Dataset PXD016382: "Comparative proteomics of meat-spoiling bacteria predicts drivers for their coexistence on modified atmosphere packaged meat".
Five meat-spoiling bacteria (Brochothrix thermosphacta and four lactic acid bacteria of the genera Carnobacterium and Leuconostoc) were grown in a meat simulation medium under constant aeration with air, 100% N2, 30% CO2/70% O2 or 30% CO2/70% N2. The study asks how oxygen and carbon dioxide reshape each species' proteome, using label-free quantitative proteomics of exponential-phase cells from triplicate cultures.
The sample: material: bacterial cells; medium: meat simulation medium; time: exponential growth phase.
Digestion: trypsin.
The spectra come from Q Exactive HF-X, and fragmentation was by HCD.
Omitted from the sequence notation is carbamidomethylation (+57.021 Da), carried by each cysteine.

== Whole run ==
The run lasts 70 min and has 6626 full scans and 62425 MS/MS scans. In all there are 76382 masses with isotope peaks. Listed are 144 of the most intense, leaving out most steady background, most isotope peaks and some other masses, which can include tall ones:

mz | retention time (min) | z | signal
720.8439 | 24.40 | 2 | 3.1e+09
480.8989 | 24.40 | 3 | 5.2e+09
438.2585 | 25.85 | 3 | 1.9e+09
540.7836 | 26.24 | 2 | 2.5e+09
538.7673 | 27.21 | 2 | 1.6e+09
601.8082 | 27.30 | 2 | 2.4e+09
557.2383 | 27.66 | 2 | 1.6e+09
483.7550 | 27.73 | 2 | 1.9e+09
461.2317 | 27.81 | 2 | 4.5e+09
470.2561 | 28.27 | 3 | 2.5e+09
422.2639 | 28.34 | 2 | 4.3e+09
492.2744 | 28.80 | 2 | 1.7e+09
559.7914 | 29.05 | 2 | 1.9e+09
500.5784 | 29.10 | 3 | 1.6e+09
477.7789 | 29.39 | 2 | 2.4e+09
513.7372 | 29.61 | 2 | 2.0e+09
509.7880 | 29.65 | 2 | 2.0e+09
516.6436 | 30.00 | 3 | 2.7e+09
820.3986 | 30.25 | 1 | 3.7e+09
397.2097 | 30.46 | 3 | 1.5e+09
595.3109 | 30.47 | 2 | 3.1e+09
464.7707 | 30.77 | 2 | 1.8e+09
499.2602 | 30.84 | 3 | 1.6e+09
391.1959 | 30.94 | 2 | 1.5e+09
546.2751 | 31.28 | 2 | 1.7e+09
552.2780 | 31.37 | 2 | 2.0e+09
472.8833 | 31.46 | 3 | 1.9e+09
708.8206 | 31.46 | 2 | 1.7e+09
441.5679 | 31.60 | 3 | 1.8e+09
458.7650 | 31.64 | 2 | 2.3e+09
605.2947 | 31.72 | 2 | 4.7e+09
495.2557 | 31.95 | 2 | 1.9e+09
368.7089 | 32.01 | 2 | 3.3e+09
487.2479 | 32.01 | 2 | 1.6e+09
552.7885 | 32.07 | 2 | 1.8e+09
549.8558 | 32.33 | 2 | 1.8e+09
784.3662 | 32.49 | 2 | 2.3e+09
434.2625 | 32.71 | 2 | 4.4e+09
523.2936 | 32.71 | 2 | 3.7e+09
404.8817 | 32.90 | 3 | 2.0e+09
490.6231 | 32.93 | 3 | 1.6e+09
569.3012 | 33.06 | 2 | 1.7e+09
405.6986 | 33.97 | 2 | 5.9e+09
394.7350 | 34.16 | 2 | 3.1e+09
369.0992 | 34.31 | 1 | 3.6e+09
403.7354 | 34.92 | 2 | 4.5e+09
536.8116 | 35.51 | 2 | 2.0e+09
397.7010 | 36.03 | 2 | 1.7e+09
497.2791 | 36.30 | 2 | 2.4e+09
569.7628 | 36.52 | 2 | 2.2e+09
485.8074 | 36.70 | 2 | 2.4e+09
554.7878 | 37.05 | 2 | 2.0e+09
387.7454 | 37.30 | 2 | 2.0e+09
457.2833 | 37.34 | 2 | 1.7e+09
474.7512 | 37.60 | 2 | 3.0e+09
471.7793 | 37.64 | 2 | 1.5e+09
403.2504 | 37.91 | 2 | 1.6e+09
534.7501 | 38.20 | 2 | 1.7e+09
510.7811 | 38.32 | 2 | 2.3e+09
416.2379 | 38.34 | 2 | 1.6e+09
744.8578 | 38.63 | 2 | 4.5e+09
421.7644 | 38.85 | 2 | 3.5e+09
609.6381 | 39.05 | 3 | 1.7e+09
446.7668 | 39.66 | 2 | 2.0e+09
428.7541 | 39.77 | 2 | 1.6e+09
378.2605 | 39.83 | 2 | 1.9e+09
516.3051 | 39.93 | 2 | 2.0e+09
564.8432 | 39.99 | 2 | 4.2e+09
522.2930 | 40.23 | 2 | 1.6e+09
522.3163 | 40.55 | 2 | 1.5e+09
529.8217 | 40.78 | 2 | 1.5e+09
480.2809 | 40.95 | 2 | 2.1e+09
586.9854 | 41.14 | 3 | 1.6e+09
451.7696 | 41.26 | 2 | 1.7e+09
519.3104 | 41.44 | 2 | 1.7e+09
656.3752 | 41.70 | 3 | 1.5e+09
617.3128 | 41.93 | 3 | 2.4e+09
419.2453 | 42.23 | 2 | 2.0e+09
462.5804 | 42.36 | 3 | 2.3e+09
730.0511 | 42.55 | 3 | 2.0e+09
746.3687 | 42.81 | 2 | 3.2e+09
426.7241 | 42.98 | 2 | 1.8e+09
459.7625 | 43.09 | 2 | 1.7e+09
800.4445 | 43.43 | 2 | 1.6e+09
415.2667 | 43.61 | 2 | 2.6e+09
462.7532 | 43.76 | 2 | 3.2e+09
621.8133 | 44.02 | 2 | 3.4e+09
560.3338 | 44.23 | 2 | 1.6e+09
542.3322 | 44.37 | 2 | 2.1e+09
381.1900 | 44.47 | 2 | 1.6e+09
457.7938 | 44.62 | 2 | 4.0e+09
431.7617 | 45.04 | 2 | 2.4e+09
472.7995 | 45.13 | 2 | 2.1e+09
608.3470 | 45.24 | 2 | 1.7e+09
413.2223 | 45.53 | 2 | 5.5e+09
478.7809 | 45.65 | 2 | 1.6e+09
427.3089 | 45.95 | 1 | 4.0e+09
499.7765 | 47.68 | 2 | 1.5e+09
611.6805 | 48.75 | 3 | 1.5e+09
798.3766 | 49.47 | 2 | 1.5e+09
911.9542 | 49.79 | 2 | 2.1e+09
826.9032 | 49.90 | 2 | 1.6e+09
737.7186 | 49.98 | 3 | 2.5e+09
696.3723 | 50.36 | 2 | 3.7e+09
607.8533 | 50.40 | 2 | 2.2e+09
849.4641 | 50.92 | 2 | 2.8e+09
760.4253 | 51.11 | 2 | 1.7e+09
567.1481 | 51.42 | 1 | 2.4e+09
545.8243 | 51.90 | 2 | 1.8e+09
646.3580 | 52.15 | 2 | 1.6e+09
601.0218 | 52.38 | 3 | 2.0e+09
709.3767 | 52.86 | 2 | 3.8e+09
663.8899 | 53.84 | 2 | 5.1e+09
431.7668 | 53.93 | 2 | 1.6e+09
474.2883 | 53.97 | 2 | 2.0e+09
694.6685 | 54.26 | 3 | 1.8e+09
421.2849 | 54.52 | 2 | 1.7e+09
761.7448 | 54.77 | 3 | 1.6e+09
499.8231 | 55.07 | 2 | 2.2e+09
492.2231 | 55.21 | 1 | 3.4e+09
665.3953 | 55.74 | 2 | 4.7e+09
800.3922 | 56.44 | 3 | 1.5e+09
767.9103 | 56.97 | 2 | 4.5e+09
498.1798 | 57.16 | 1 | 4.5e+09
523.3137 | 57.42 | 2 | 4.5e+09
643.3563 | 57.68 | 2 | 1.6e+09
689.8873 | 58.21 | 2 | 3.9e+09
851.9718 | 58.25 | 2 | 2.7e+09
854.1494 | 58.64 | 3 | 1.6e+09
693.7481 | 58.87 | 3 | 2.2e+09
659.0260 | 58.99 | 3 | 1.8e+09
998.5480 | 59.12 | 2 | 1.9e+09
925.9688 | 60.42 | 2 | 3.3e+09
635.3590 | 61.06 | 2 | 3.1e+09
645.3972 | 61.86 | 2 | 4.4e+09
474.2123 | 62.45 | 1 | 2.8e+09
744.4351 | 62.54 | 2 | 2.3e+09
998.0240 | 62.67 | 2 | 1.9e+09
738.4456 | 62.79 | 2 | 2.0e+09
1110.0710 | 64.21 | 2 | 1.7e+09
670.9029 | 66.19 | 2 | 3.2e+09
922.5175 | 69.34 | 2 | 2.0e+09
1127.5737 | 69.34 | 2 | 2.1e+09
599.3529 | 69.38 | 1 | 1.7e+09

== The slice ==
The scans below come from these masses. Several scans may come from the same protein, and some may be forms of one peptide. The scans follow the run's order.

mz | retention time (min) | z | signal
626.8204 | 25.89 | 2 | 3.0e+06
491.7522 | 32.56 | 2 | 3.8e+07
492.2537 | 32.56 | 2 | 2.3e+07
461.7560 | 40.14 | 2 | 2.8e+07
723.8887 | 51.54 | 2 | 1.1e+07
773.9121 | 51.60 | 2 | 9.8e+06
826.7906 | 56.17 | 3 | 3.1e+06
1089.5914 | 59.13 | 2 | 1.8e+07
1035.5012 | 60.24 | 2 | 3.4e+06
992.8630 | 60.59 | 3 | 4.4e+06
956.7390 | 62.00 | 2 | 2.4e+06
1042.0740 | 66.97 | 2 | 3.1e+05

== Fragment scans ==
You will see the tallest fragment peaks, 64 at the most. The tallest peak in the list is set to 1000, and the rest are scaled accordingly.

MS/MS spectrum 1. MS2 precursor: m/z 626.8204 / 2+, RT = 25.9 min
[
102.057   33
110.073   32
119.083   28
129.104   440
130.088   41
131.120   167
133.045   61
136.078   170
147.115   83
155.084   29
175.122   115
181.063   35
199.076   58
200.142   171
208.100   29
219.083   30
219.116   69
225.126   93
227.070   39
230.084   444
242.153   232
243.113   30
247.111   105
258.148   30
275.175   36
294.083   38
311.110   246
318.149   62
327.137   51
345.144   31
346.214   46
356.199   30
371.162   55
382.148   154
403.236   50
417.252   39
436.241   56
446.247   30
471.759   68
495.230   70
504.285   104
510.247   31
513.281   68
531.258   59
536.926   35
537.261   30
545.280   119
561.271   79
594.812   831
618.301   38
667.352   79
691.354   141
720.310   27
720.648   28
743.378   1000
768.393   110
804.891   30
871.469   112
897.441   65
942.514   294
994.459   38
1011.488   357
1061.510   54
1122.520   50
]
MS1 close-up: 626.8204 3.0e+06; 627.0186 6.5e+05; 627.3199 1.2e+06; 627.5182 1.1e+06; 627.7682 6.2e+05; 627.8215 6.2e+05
Peak identities: immonium E at 102.057, y1-H2O at 129.104, y1-NH3 at 130.088, immonium Y at 136.078, y1 at 147.115, b2-NH3 at 225.126, b2 at 242.153, y2-NH3 at 258.148, y2 at 275.175, internal NET-H2O at 327.137, internal NET at 345.144, y3 at 346.214, b3 at 356.199, y4 at 417.252, y5 at 504.285, y10-H2O 2+ at 561.271, y6 at 667.352, y7 at 768.393, y8 at 897.441, y9-NH3 at 994.459, y9 at 1011.488, y10-NH3 at 1122.520
Peptide candidates: {"IQNETYSAAQK": "99%"}
Protein: GntR family transcriptional regulator, LSA1692 subfamily (RAK27_09580, A0AAW9JUG8)

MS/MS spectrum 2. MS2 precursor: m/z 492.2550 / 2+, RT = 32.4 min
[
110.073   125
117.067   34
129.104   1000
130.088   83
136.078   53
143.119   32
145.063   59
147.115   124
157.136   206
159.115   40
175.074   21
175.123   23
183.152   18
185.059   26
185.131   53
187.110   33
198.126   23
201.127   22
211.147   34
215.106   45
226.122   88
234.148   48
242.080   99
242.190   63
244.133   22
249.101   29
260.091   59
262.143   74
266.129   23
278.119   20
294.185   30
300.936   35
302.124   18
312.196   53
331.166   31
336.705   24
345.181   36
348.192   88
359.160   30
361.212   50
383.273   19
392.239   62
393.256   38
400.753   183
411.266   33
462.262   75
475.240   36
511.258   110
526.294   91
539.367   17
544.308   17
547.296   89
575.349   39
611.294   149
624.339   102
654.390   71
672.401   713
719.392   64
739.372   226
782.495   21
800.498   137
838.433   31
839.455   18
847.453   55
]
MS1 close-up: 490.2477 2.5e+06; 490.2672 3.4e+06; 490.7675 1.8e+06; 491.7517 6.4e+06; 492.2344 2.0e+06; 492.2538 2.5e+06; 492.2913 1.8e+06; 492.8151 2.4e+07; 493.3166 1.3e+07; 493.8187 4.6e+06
Peak identities: a2 at 117.067, y1-H2O at 129.104, y1-NH3 at 130.088, immonium Y at 136.078, b2 at 145.063, y1 at 147.115, b3-H2O at 226.122, y2 at 234.148, b3 at 244.133, y3-NH3 at 331.166, y3 at 348.192, b4 at 359.160, y4 at 511.258, y5 at 624.339, y6 at 739.372, y7 at 838.433
Peptide candidates: {"GSVDLYNSK with an M+1 precursor": "99%"}
Protein: RNA methyltransferase (RAK27_06995, A0AAW9JPL6)

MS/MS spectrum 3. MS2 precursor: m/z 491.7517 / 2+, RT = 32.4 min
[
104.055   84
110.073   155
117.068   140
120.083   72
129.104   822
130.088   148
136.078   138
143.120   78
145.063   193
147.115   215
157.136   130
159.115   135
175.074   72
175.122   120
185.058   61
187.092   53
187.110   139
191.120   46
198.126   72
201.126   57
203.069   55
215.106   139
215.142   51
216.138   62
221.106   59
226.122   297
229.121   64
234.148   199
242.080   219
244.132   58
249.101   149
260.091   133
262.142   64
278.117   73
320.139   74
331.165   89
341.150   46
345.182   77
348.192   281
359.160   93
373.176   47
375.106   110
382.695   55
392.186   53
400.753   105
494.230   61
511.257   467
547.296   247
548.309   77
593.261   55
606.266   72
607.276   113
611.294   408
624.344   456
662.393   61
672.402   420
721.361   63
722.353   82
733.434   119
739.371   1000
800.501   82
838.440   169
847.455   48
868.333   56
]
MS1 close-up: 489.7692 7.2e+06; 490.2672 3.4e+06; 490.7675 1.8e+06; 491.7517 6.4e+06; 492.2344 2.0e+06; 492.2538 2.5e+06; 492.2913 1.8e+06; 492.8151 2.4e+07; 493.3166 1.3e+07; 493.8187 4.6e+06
Peak identities: a2 at 117.068, y1-H2O at 129.104, y1-NH3 at 130.088, immonium Y at 136.078, b2 at 145.063, y1 at 147.115, internal SV-CO at 159.115, internal SV at 187.110, internal DL-CO at 201.126, internal VD at 215.106, a3 at 216.138, b3-H2O at 226.122, internal DL at 229.121, y2 at 234.148, b3 at 244.132, internal YN at 278.117, y3-NH3 at 331.165, b4-H2O at 341.150, y3 at 348.192, b4 at 359.160, internal DLY at 392.186, y4-NH3 at 494.230, y4 at 511.257, y5 at 624.344, y6-H2O at 721.361, y6 at 739.371, y7 at 838.440
Peptide candidates: {"GSVDLYNSK": "99%"}
Protein: RNA methyltransferase (RAK27_06995, A0AAW9JPL6)

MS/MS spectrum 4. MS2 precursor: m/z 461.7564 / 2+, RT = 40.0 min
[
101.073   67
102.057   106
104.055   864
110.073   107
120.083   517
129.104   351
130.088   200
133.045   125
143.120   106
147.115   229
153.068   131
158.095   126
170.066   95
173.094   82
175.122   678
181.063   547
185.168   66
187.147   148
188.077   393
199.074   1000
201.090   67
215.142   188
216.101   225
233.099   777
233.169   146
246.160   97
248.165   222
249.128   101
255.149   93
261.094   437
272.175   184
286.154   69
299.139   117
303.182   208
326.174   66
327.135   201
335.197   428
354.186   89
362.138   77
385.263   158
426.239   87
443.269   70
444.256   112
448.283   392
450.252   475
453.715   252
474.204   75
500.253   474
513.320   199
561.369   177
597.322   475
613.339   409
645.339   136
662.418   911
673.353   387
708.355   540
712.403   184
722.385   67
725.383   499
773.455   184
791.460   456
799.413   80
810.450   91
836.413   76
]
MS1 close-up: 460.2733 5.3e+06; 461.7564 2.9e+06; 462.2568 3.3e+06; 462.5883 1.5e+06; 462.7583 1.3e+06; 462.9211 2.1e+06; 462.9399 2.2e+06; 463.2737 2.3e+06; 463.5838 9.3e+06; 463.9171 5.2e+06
Peak identities: immonium E at 102.057, immonium M at 104.055, y1-H2O at 129.104, y1-NH3 at 130.088, y1 at 147.115, a2 at 233.099, y2 at 248.165, b2 at 261.094, y3 at 335.197, y4 at 448.283, y5 at 561.369, y6 at 662.418, y7-H2O at 773.455, y7 at 791.460
Peptide candidates: {"METILSTK": "99%"}
Protein: RNA methyltransferase (RAK27_06995, A0AAW9JPL6)
Likely also present: VREDIVCQLPR/3 at m/z 462.26, with y1 at 175.122, y2 at 272.175, y3 at 385.263, b4 at 500.253, y4 at 513.320, b5 at 613.339, y5 at 673.353, b6 at 712.403

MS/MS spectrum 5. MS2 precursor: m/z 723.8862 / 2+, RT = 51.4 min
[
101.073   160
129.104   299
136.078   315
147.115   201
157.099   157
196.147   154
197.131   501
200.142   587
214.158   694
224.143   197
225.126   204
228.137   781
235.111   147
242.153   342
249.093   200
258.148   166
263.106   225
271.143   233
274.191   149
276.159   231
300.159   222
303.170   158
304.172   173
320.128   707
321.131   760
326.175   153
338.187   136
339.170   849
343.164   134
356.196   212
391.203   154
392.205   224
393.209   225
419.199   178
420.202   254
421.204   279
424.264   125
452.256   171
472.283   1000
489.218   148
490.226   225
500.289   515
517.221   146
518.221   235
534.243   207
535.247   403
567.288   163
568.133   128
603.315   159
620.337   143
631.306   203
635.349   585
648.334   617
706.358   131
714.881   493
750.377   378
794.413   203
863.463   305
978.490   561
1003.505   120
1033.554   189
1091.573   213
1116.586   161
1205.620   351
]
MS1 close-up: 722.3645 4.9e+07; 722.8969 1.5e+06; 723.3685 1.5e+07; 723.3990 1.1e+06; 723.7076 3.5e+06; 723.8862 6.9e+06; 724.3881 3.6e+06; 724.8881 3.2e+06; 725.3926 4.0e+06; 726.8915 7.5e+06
Peak identities: a1 at 101.073, y1-H2O at 129.104, immonium Y at 136.078, y1 at 147.115, internal PV at 197.131, internal LN-CO at 200.142, a2 at 214.158, b2-H2O at 224.143, b2-NH3 at 225.126, internal LN at 228.137, b2 at 242.153, y2-H2O at 258.148, y2 at 276.159, internal PVE at 326.175, b3-H2O at 338.187, b3-NH3 at 339.170, internal NLD at 343.164, b3 at 356.196, b4-NH3 at 452.256, y4 at 472.283, b5-NH3 at 567.288, y10 2+ at 603.315, y5 at 635.349, precursor-H2O 2+ at 714.881, y6 at 750.377, b7-H2O at 794.413, y7 at 863.463, y8 at 978.490, y9 at 1091.573, y10 at 1205.620
Peptide candidates: {"QLNLDIDYPVEK": "99%"}
Protein: RNA methyltransferase (RAK27_06995, A0AAW9JPL6)

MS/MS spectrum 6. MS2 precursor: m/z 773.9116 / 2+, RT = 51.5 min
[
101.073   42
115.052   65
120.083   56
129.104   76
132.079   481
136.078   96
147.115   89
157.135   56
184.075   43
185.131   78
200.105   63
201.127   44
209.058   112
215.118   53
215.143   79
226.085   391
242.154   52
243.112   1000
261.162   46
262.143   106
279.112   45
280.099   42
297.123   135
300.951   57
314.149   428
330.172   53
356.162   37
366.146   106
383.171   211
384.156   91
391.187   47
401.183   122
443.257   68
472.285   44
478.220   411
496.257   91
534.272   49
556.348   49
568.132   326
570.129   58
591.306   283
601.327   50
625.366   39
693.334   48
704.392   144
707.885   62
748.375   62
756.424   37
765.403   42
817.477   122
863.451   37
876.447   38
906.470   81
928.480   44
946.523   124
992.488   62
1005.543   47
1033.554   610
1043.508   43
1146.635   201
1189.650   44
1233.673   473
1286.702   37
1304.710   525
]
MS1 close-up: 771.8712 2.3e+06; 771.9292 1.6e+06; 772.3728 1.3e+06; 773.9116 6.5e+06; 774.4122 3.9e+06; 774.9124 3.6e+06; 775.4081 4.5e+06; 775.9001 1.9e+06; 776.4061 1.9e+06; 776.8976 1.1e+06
Peak identities: immonium Q at 101.073, y1-H2O at 129.104, y1 at 147.115, internal QA at 200.105, internal SI at 201.127, a2 at 215.118, b2-NH3 at 226.085, b2 at 243.112, y2 at 262.143, b3-NH3 at 297.123, b3 at 314.149, internal ISE at 330.172, b4-H2O at 383.171, b4-NH3 at 384.156, y3 at 391.187, b4 at 401.183, internal ISEL at 443.257, y4 at 478.220, b5-H2O at 496.257, y5 at 591.306, y6 at 704.392, y13-H2O 2+ at 707.885, precursor-NH3 2+ at 765.403, y7 at 817.477, y8 at 946.523, y9 at 1033.554, y10 at 1146.635, y11 at 1233.673, y12-H2O at 1286.702, y12 at 1304.710
Peptide candidates: {"NQASISELIISEDK": "99%"}
Protein: RNA methyltransferase (RAK27_06995, A0AAW9JPL6)

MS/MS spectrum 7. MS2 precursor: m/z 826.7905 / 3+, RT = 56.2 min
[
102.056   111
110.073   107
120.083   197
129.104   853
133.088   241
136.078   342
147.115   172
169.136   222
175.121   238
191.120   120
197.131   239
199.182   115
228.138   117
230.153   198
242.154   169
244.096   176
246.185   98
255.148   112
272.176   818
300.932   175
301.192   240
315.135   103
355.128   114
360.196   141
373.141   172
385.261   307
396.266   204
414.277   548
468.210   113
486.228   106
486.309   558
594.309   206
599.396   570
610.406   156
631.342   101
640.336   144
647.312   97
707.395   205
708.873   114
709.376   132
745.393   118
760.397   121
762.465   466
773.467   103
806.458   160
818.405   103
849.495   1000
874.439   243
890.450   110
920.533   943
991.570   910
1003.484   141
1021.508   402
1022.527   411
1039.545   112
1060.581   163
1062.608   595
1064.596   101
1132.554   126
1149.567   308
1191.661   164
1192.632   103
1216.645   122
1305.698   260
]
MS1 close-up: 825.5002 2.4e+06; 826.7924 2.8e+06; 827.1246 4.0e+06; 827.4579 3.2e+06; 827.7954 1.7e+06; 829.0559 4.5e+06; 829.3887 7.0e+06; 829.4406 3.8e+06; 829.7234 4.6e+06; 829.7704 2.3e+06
Peak identities: immonium E at 102.056, immonium Y at 136.078, internal PV-CO at 169.136, y1 at 175.121, internal PV at 197.131, internal LN at 228.138, internal TK at 230.153, internal NE at 244.096, y2-NH3 at 255.148, y2 at 272.176, b3 at 301.192, internal NEA at 315.135, internal PVY at 360.196, y3 at 385.261, b4-H2O at 396.266, b4 at 414.277, internal ELNE at 486.228, y4 at 486.309, y5 at 599.396, b6 at 610.406, internal PVYGTE at 647.312, y6 at 762.465, b7 at 773.467, y7 at 849.495, y8 at 920.533, y9 at 991.570, b10 at 1060.581, y10 at 1062.608, y11 at 1191.661, y12 at 1305.698
Peptide candidates: {"ATKIPVYGTELNEAAASYLTIPR": "99%"}
Protein: RNA methyltransferase (RAK27_06995, A0AAW9JPL6)

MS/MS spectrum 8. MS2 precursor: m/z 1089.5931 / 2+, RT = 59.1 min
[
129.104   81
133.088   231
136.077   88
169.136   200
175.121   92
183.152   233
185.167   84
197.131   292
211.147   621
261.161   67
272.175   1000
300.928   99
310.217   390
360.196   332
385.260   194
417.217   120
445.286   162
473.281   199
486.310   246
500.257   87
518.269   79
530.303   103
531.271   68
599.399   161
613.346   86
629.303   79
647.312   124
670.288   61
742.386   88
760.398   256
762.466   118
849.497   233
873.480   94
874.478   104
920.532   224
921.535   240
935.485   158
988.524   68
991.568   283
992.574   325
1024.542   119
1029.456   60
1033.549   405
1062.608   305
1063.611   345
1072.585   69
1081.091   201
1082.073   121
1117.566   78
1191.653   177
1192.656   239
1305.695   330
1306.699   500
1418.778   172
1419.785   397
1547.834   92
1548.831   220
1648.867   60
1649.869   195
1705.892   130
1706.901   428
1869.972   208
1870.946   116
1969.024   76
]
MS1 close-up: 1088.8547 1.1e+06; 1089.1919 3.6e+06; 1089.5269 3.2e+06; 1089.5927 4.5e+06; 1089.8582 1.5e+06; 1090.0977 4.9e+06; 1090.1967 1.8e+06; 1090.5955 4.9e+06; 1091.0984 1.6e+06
Compared with scan 7, the neutral mass is about 300.18 Da lighter. Recurring here: scan 7's y5, y6, y7, y8, y9, y10, y11 and y12. Shifted by that mass: scan 7's b7 to 473.281 (b4 here), b10 to 760.398 (b7 here).
Peak identities: immonium Y at 136.077, internal PV-CO at 169.136, y1 at 175.121, a2 at 183.152, internal PV at 197.131, b2 at 211.147, y2 at 272.175, b3 at 310.217, internal PVY at 360.196, y3 at 385.260, internal PVYG at 417.217, a4 at 445.286, b4 at 473.281, y4 at 486.310, internal PVYGT at 518.269, b5 at 530.303, y5 at 599.399, b6-H2O at 613.346, internal PVYGTE at 647.312, b7-H2O at 742.386, b7 at 760.398, y6 at 762.466, y7 at 849.497, b8 at 873.480, b8 isotope at 874.478, y8 at 920.532, y8 isotope at 921.535, y9 at 991.568, y9 isotope at 992.574, y19-NH3 2+ at 1024.542, y10 at 1062.608, y10 isotope at 1063.611, y11 at 1191.653, y11 isotope at 1192.656, y12 at 1305.695, y12 isotope at 1306.699, y13 at 1418.778, y14 at 1547.834, y15 at 1648.867, y16 at 1705.892
Peptide candidates: {"IPVYGTELNEAAASYLTIPR": "99%"}
Protein: RNA methyltransferase (RAK27_06995, A0AAW9JPL6)

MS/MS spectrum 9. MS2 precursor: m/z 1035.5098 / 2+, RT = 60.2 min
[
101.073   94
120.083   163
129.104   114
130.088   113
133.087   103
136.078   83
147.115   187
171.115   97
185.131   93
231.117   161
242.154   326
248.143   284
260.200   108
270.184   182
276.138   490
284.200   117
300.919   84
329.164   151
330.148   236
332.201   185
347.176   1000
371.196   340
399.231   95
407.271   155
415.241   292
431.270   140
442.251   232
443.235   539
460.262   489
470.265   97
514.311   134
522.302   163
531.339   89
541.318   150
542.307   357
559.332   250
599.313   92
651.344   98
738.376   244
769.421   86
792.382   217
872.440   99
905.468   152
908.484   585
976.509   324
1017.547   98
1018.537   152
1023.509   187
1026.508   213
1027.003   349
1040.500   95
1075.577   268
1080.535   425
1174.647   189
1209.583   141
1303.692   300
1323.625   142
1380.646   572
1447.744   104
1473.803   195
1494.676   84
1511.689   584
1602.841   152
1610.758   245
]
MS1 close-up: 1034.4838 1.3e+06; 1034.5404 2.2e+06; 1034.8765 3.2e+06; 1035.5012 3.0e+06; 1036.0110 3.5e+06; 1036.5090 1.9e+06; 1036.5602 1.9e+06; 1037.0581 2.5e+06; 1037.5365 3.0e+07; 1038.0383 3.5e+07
Peak identities: a1 at 101.073, immonium F at 120.083, y1-H2O at 129.104, y1-NH3 at 130.088, y1 at 147.115, internal GL at 171.115, internal AL at 185.131, a2 at 248.143, y2 at 260.200, b2 at 276.138, internal ALV at 284.200, b3-H2O at 329.164, b3-NH3 at 330.148, internal FAL at 332.201, b3 at 347.176, y3 at 407.271, internal ALVM at 415.241, internal FALV at 431.270, b4-H2O at 442.251, b4-NH3 at 443.235, b4 at 460.262, y4 at 522.302, a5 at 531.339, b5-H2O at 541.318, b5-NH3 at 542.307, b5 at 559.332, y5 at 651.344, y6 at 738.376, y8 at 908.484, y9 at 1023.509, precursor-H2O 2+ at 1026.508, precursor-NH3 2+ at 1027.003, y10 at 1080.535, y11 at 1209.583, y12 at 1323.625, y13 at 1380.646, y14 at 1511.689, y15 at 1610.758
Peptide candidates: {"QFALVMGNEGN[Deamidated]GLSEDFLK": "99%"}
Protein: RNA methyltransferase (RAK27_06995, A0AAW9JPL6)

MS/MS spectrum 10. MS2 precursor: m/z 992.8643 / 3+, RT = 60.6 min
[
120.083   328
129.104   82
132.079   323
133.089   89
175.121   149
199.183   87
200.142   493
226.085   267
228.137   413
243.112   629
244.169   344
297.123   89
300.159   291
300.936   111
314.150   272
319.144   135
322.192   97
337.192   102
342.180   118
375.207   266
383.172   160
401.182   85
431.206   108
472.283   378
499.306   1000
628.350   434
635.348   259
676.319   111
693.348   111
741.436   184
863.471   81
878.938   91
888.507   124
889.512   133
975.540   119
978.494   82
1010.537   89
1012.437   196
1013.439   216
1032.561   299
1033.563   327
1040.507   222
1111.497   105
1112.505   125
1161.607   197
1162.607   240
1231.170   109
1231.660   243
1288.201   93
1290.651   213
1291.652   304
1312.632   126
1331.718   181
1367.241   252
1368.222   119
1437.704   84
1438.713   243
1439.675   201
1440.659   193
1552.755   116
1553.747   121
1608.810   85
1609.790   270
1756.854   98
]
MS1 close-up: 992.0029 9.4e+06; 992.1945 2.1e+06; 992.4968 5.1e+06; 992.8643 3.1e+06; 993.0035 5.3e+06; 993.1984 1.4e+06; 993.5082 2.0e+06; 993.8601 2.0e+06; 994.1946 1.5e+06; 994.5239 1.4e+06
Peak identities: y1-H2O at 129.104, b2-NH3 at 226.085, b2 at 243.112, b3-NH3 at 297.123, b3 at 314.150, b4-H2O at 383.172, b4 at 401.182, y4 at 472.283, y5 at 635.348, y8 at 978.494, y22 2+ at 1288.201
Peptide candidates: {"NQASISELIISEDKQLN[Deamidated]LDIDYPVEK with an M+1 precursor": "40%", "NQASISELIISEDKQ[Deamidated]LNLDIDYPVEK with an M+1 precursor": "10%", "NQASISELIISEDKQLNLDIDYPVEK with an M+2 precursor": "5%"}
A deamidated peptide is hard to tell from a heavier isotope of the unmodified one.
Protein: RNA methyltransferase (RAK27_06995, A0AAW9JPL6), if the peptide is right

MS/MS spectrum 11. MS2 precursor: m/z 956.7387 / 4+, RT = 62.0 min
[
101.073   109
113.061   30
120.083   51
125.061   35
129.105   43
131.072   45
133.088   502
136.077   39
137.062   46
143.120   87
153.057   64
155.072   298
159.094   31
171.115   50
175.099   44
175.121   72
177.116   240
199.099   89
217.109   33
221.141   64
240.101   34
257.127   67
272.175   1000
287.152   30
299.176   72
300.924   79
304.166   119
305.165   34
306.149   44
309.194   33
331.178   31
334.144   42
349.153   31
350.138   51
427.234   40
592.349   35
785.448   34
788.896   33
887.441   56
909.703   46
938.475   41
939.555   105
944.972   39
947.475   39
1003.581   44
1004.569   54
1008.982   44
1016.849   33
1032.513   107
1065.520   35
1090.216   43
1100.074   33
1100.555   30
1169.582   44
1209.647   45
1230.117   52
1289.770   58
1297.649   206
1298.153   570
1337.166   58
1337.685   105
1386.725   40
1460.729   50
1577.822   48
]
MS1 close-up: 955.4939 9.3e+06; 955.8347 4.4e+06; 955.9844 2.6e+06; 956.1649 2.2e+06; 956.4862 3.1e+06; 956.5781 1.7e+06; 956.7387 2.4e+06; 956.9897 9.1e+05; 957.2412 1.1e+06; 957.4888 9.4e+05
Peak identities: immonium Q at 101.073, immonium F at 120.083, immonium Y at 136.077, a2 at 143.120, b2 at 171.115, y1 at 175.121, b3 at 299.176, y2 at 304.166, b4 at 427.234, y15 2+ at 887.441, y17 2+ at 1008.982, b9-H2O at 1032.513, y18 2+ at 1065.520, y21 2+ at 1230.117, y23 2+ at 1337.166, y24 2+ at 1386.725
Peptide candidates: {"GLQQQGYQFVTISELLENPAKPLHQYFGSEDER with an M+2 precursor": "85%"}
Protein: Polysaccharide deacetylase family protein (RAK27_09455, A0AAW9K3U6)

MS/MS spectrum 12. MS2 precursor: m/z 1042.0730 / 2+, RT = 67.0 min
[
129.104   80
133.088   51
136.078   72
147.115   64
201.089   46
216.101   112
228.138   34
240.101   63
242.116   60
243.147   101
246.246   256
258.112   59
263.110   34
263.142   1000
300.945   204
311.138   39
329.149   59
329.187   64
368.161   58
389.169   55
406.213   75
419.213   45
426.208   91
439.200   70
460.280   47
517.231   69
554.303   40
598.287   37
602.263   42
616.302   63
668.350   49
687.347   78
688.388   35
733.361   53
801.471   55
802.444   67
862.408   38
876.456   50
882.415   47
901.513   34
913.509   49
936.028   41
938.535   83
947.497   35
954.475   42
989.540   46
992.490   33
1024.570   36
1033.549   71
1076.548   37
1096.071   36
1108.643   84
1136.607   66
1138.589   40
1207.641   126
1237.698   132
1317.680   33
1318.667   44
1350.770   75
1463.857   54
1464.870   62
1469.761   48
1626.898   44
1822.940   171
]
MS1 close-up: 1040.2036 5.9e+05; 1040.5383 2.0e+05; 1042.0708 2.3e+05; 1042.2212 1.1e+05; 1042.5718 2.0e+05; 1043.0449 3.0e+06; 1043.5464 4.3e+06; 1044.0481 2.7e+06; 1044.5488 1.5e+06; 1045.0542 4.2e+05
Peak identities: y1-H2O at 129.104, immonium Y at 136.078, y1 at 147.115, b2-H2O at 240.101, b2 at 258.112, b3-H2O at 311.138, b3 at 329.149, b4-H2O at 368.161, b5-H2O at 439.200, y4 at 460.280, b6-H2O at 602.263, y6 at 688.388, b7 at 733.361, y7 at 801.471, y17 2+ at 913.509, y8 at 938.535, precursor-NH3 2+ at 1033.549, y10 at 1108.643, y11 at 1237.698, y12 at 1350.770, y13 at 1463.857, y13 isotope at 1464.870, y14 at 1626.898
Peptide candidates: {"EQAGAYLIEGIHLIDEAIK": "99%"}
Protein: RNA methyltransferase (RAK27_06995, A0AAW9JPL6)

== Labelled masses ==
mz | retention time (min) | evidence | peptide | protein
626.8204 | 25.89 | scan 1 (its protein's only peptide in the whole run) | IQNETYSAAQK | GntR family transcriptional regulator, LSA1692 subfamily (A0AAW9JUG8) (rests on one peptide)
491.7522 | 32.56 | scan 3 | GSVDLYNSK | RNA methyltransferase (A0AAW9JPL6)
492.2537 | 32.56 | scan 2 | GSVDLYNSK with an M+1 precursor | RNA methyltransferase (A0AAW9JPL6)
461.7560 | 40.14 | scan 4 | METILSTK | RNA methyltransferase (A0AAW9JPL6)
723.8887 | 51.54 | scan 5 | QLNLDIDYPVEK | RNA methyltransferase (A0AAW9JPL6)
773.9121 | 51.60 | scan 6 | NQASISELIISEDK | RNA methyltransferase (A0AAW9JPL6)
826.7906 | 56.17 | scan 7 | ATKIPVYGTELNEAAASYLTIPR | RNA methyltransferase (A0AAW9JPL6)
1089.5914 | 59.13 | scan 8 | IPVYGTELNEAAASYLTIPR | RNA methyltransferase (A0AAW9JPL6)
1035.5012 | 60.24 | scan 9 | QFALVMGNEGN[Deamidated]GLSEDFLK | RNA methyltransferase (A0AAW9JPL6)
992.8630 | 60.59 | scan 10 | NQASISELIISEDKQLN[Deamidated]LDIDYPVEK with an M+1 precursor (only a guess) | RNA methyltransferase (A0AAW9JPL6), if the peptide is right
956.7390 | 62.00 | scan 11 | GLQQQGYQFVTISELLENPAKPLHQYFGSEDER with an M+2 precursor | Polysaccharide deacetylase family protein (A0AAW9K3U6)
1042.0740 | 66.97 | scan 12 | EQAGAYLIEGIHLIDEAIK | RNA methyltransferase (A0AAW9JPL6)

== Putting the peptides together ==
- Scans 2, 3, 4, 5, 6, 7, 8, 9 and 12: 8 peptides of RNA methyltransferase (RAK27_06995, A0AAW9JPL6). These scans cover residues 1-8, 25-69, 141-149, 177-199 and 202-220 of its 254 residues. Scan 10 may belong here too.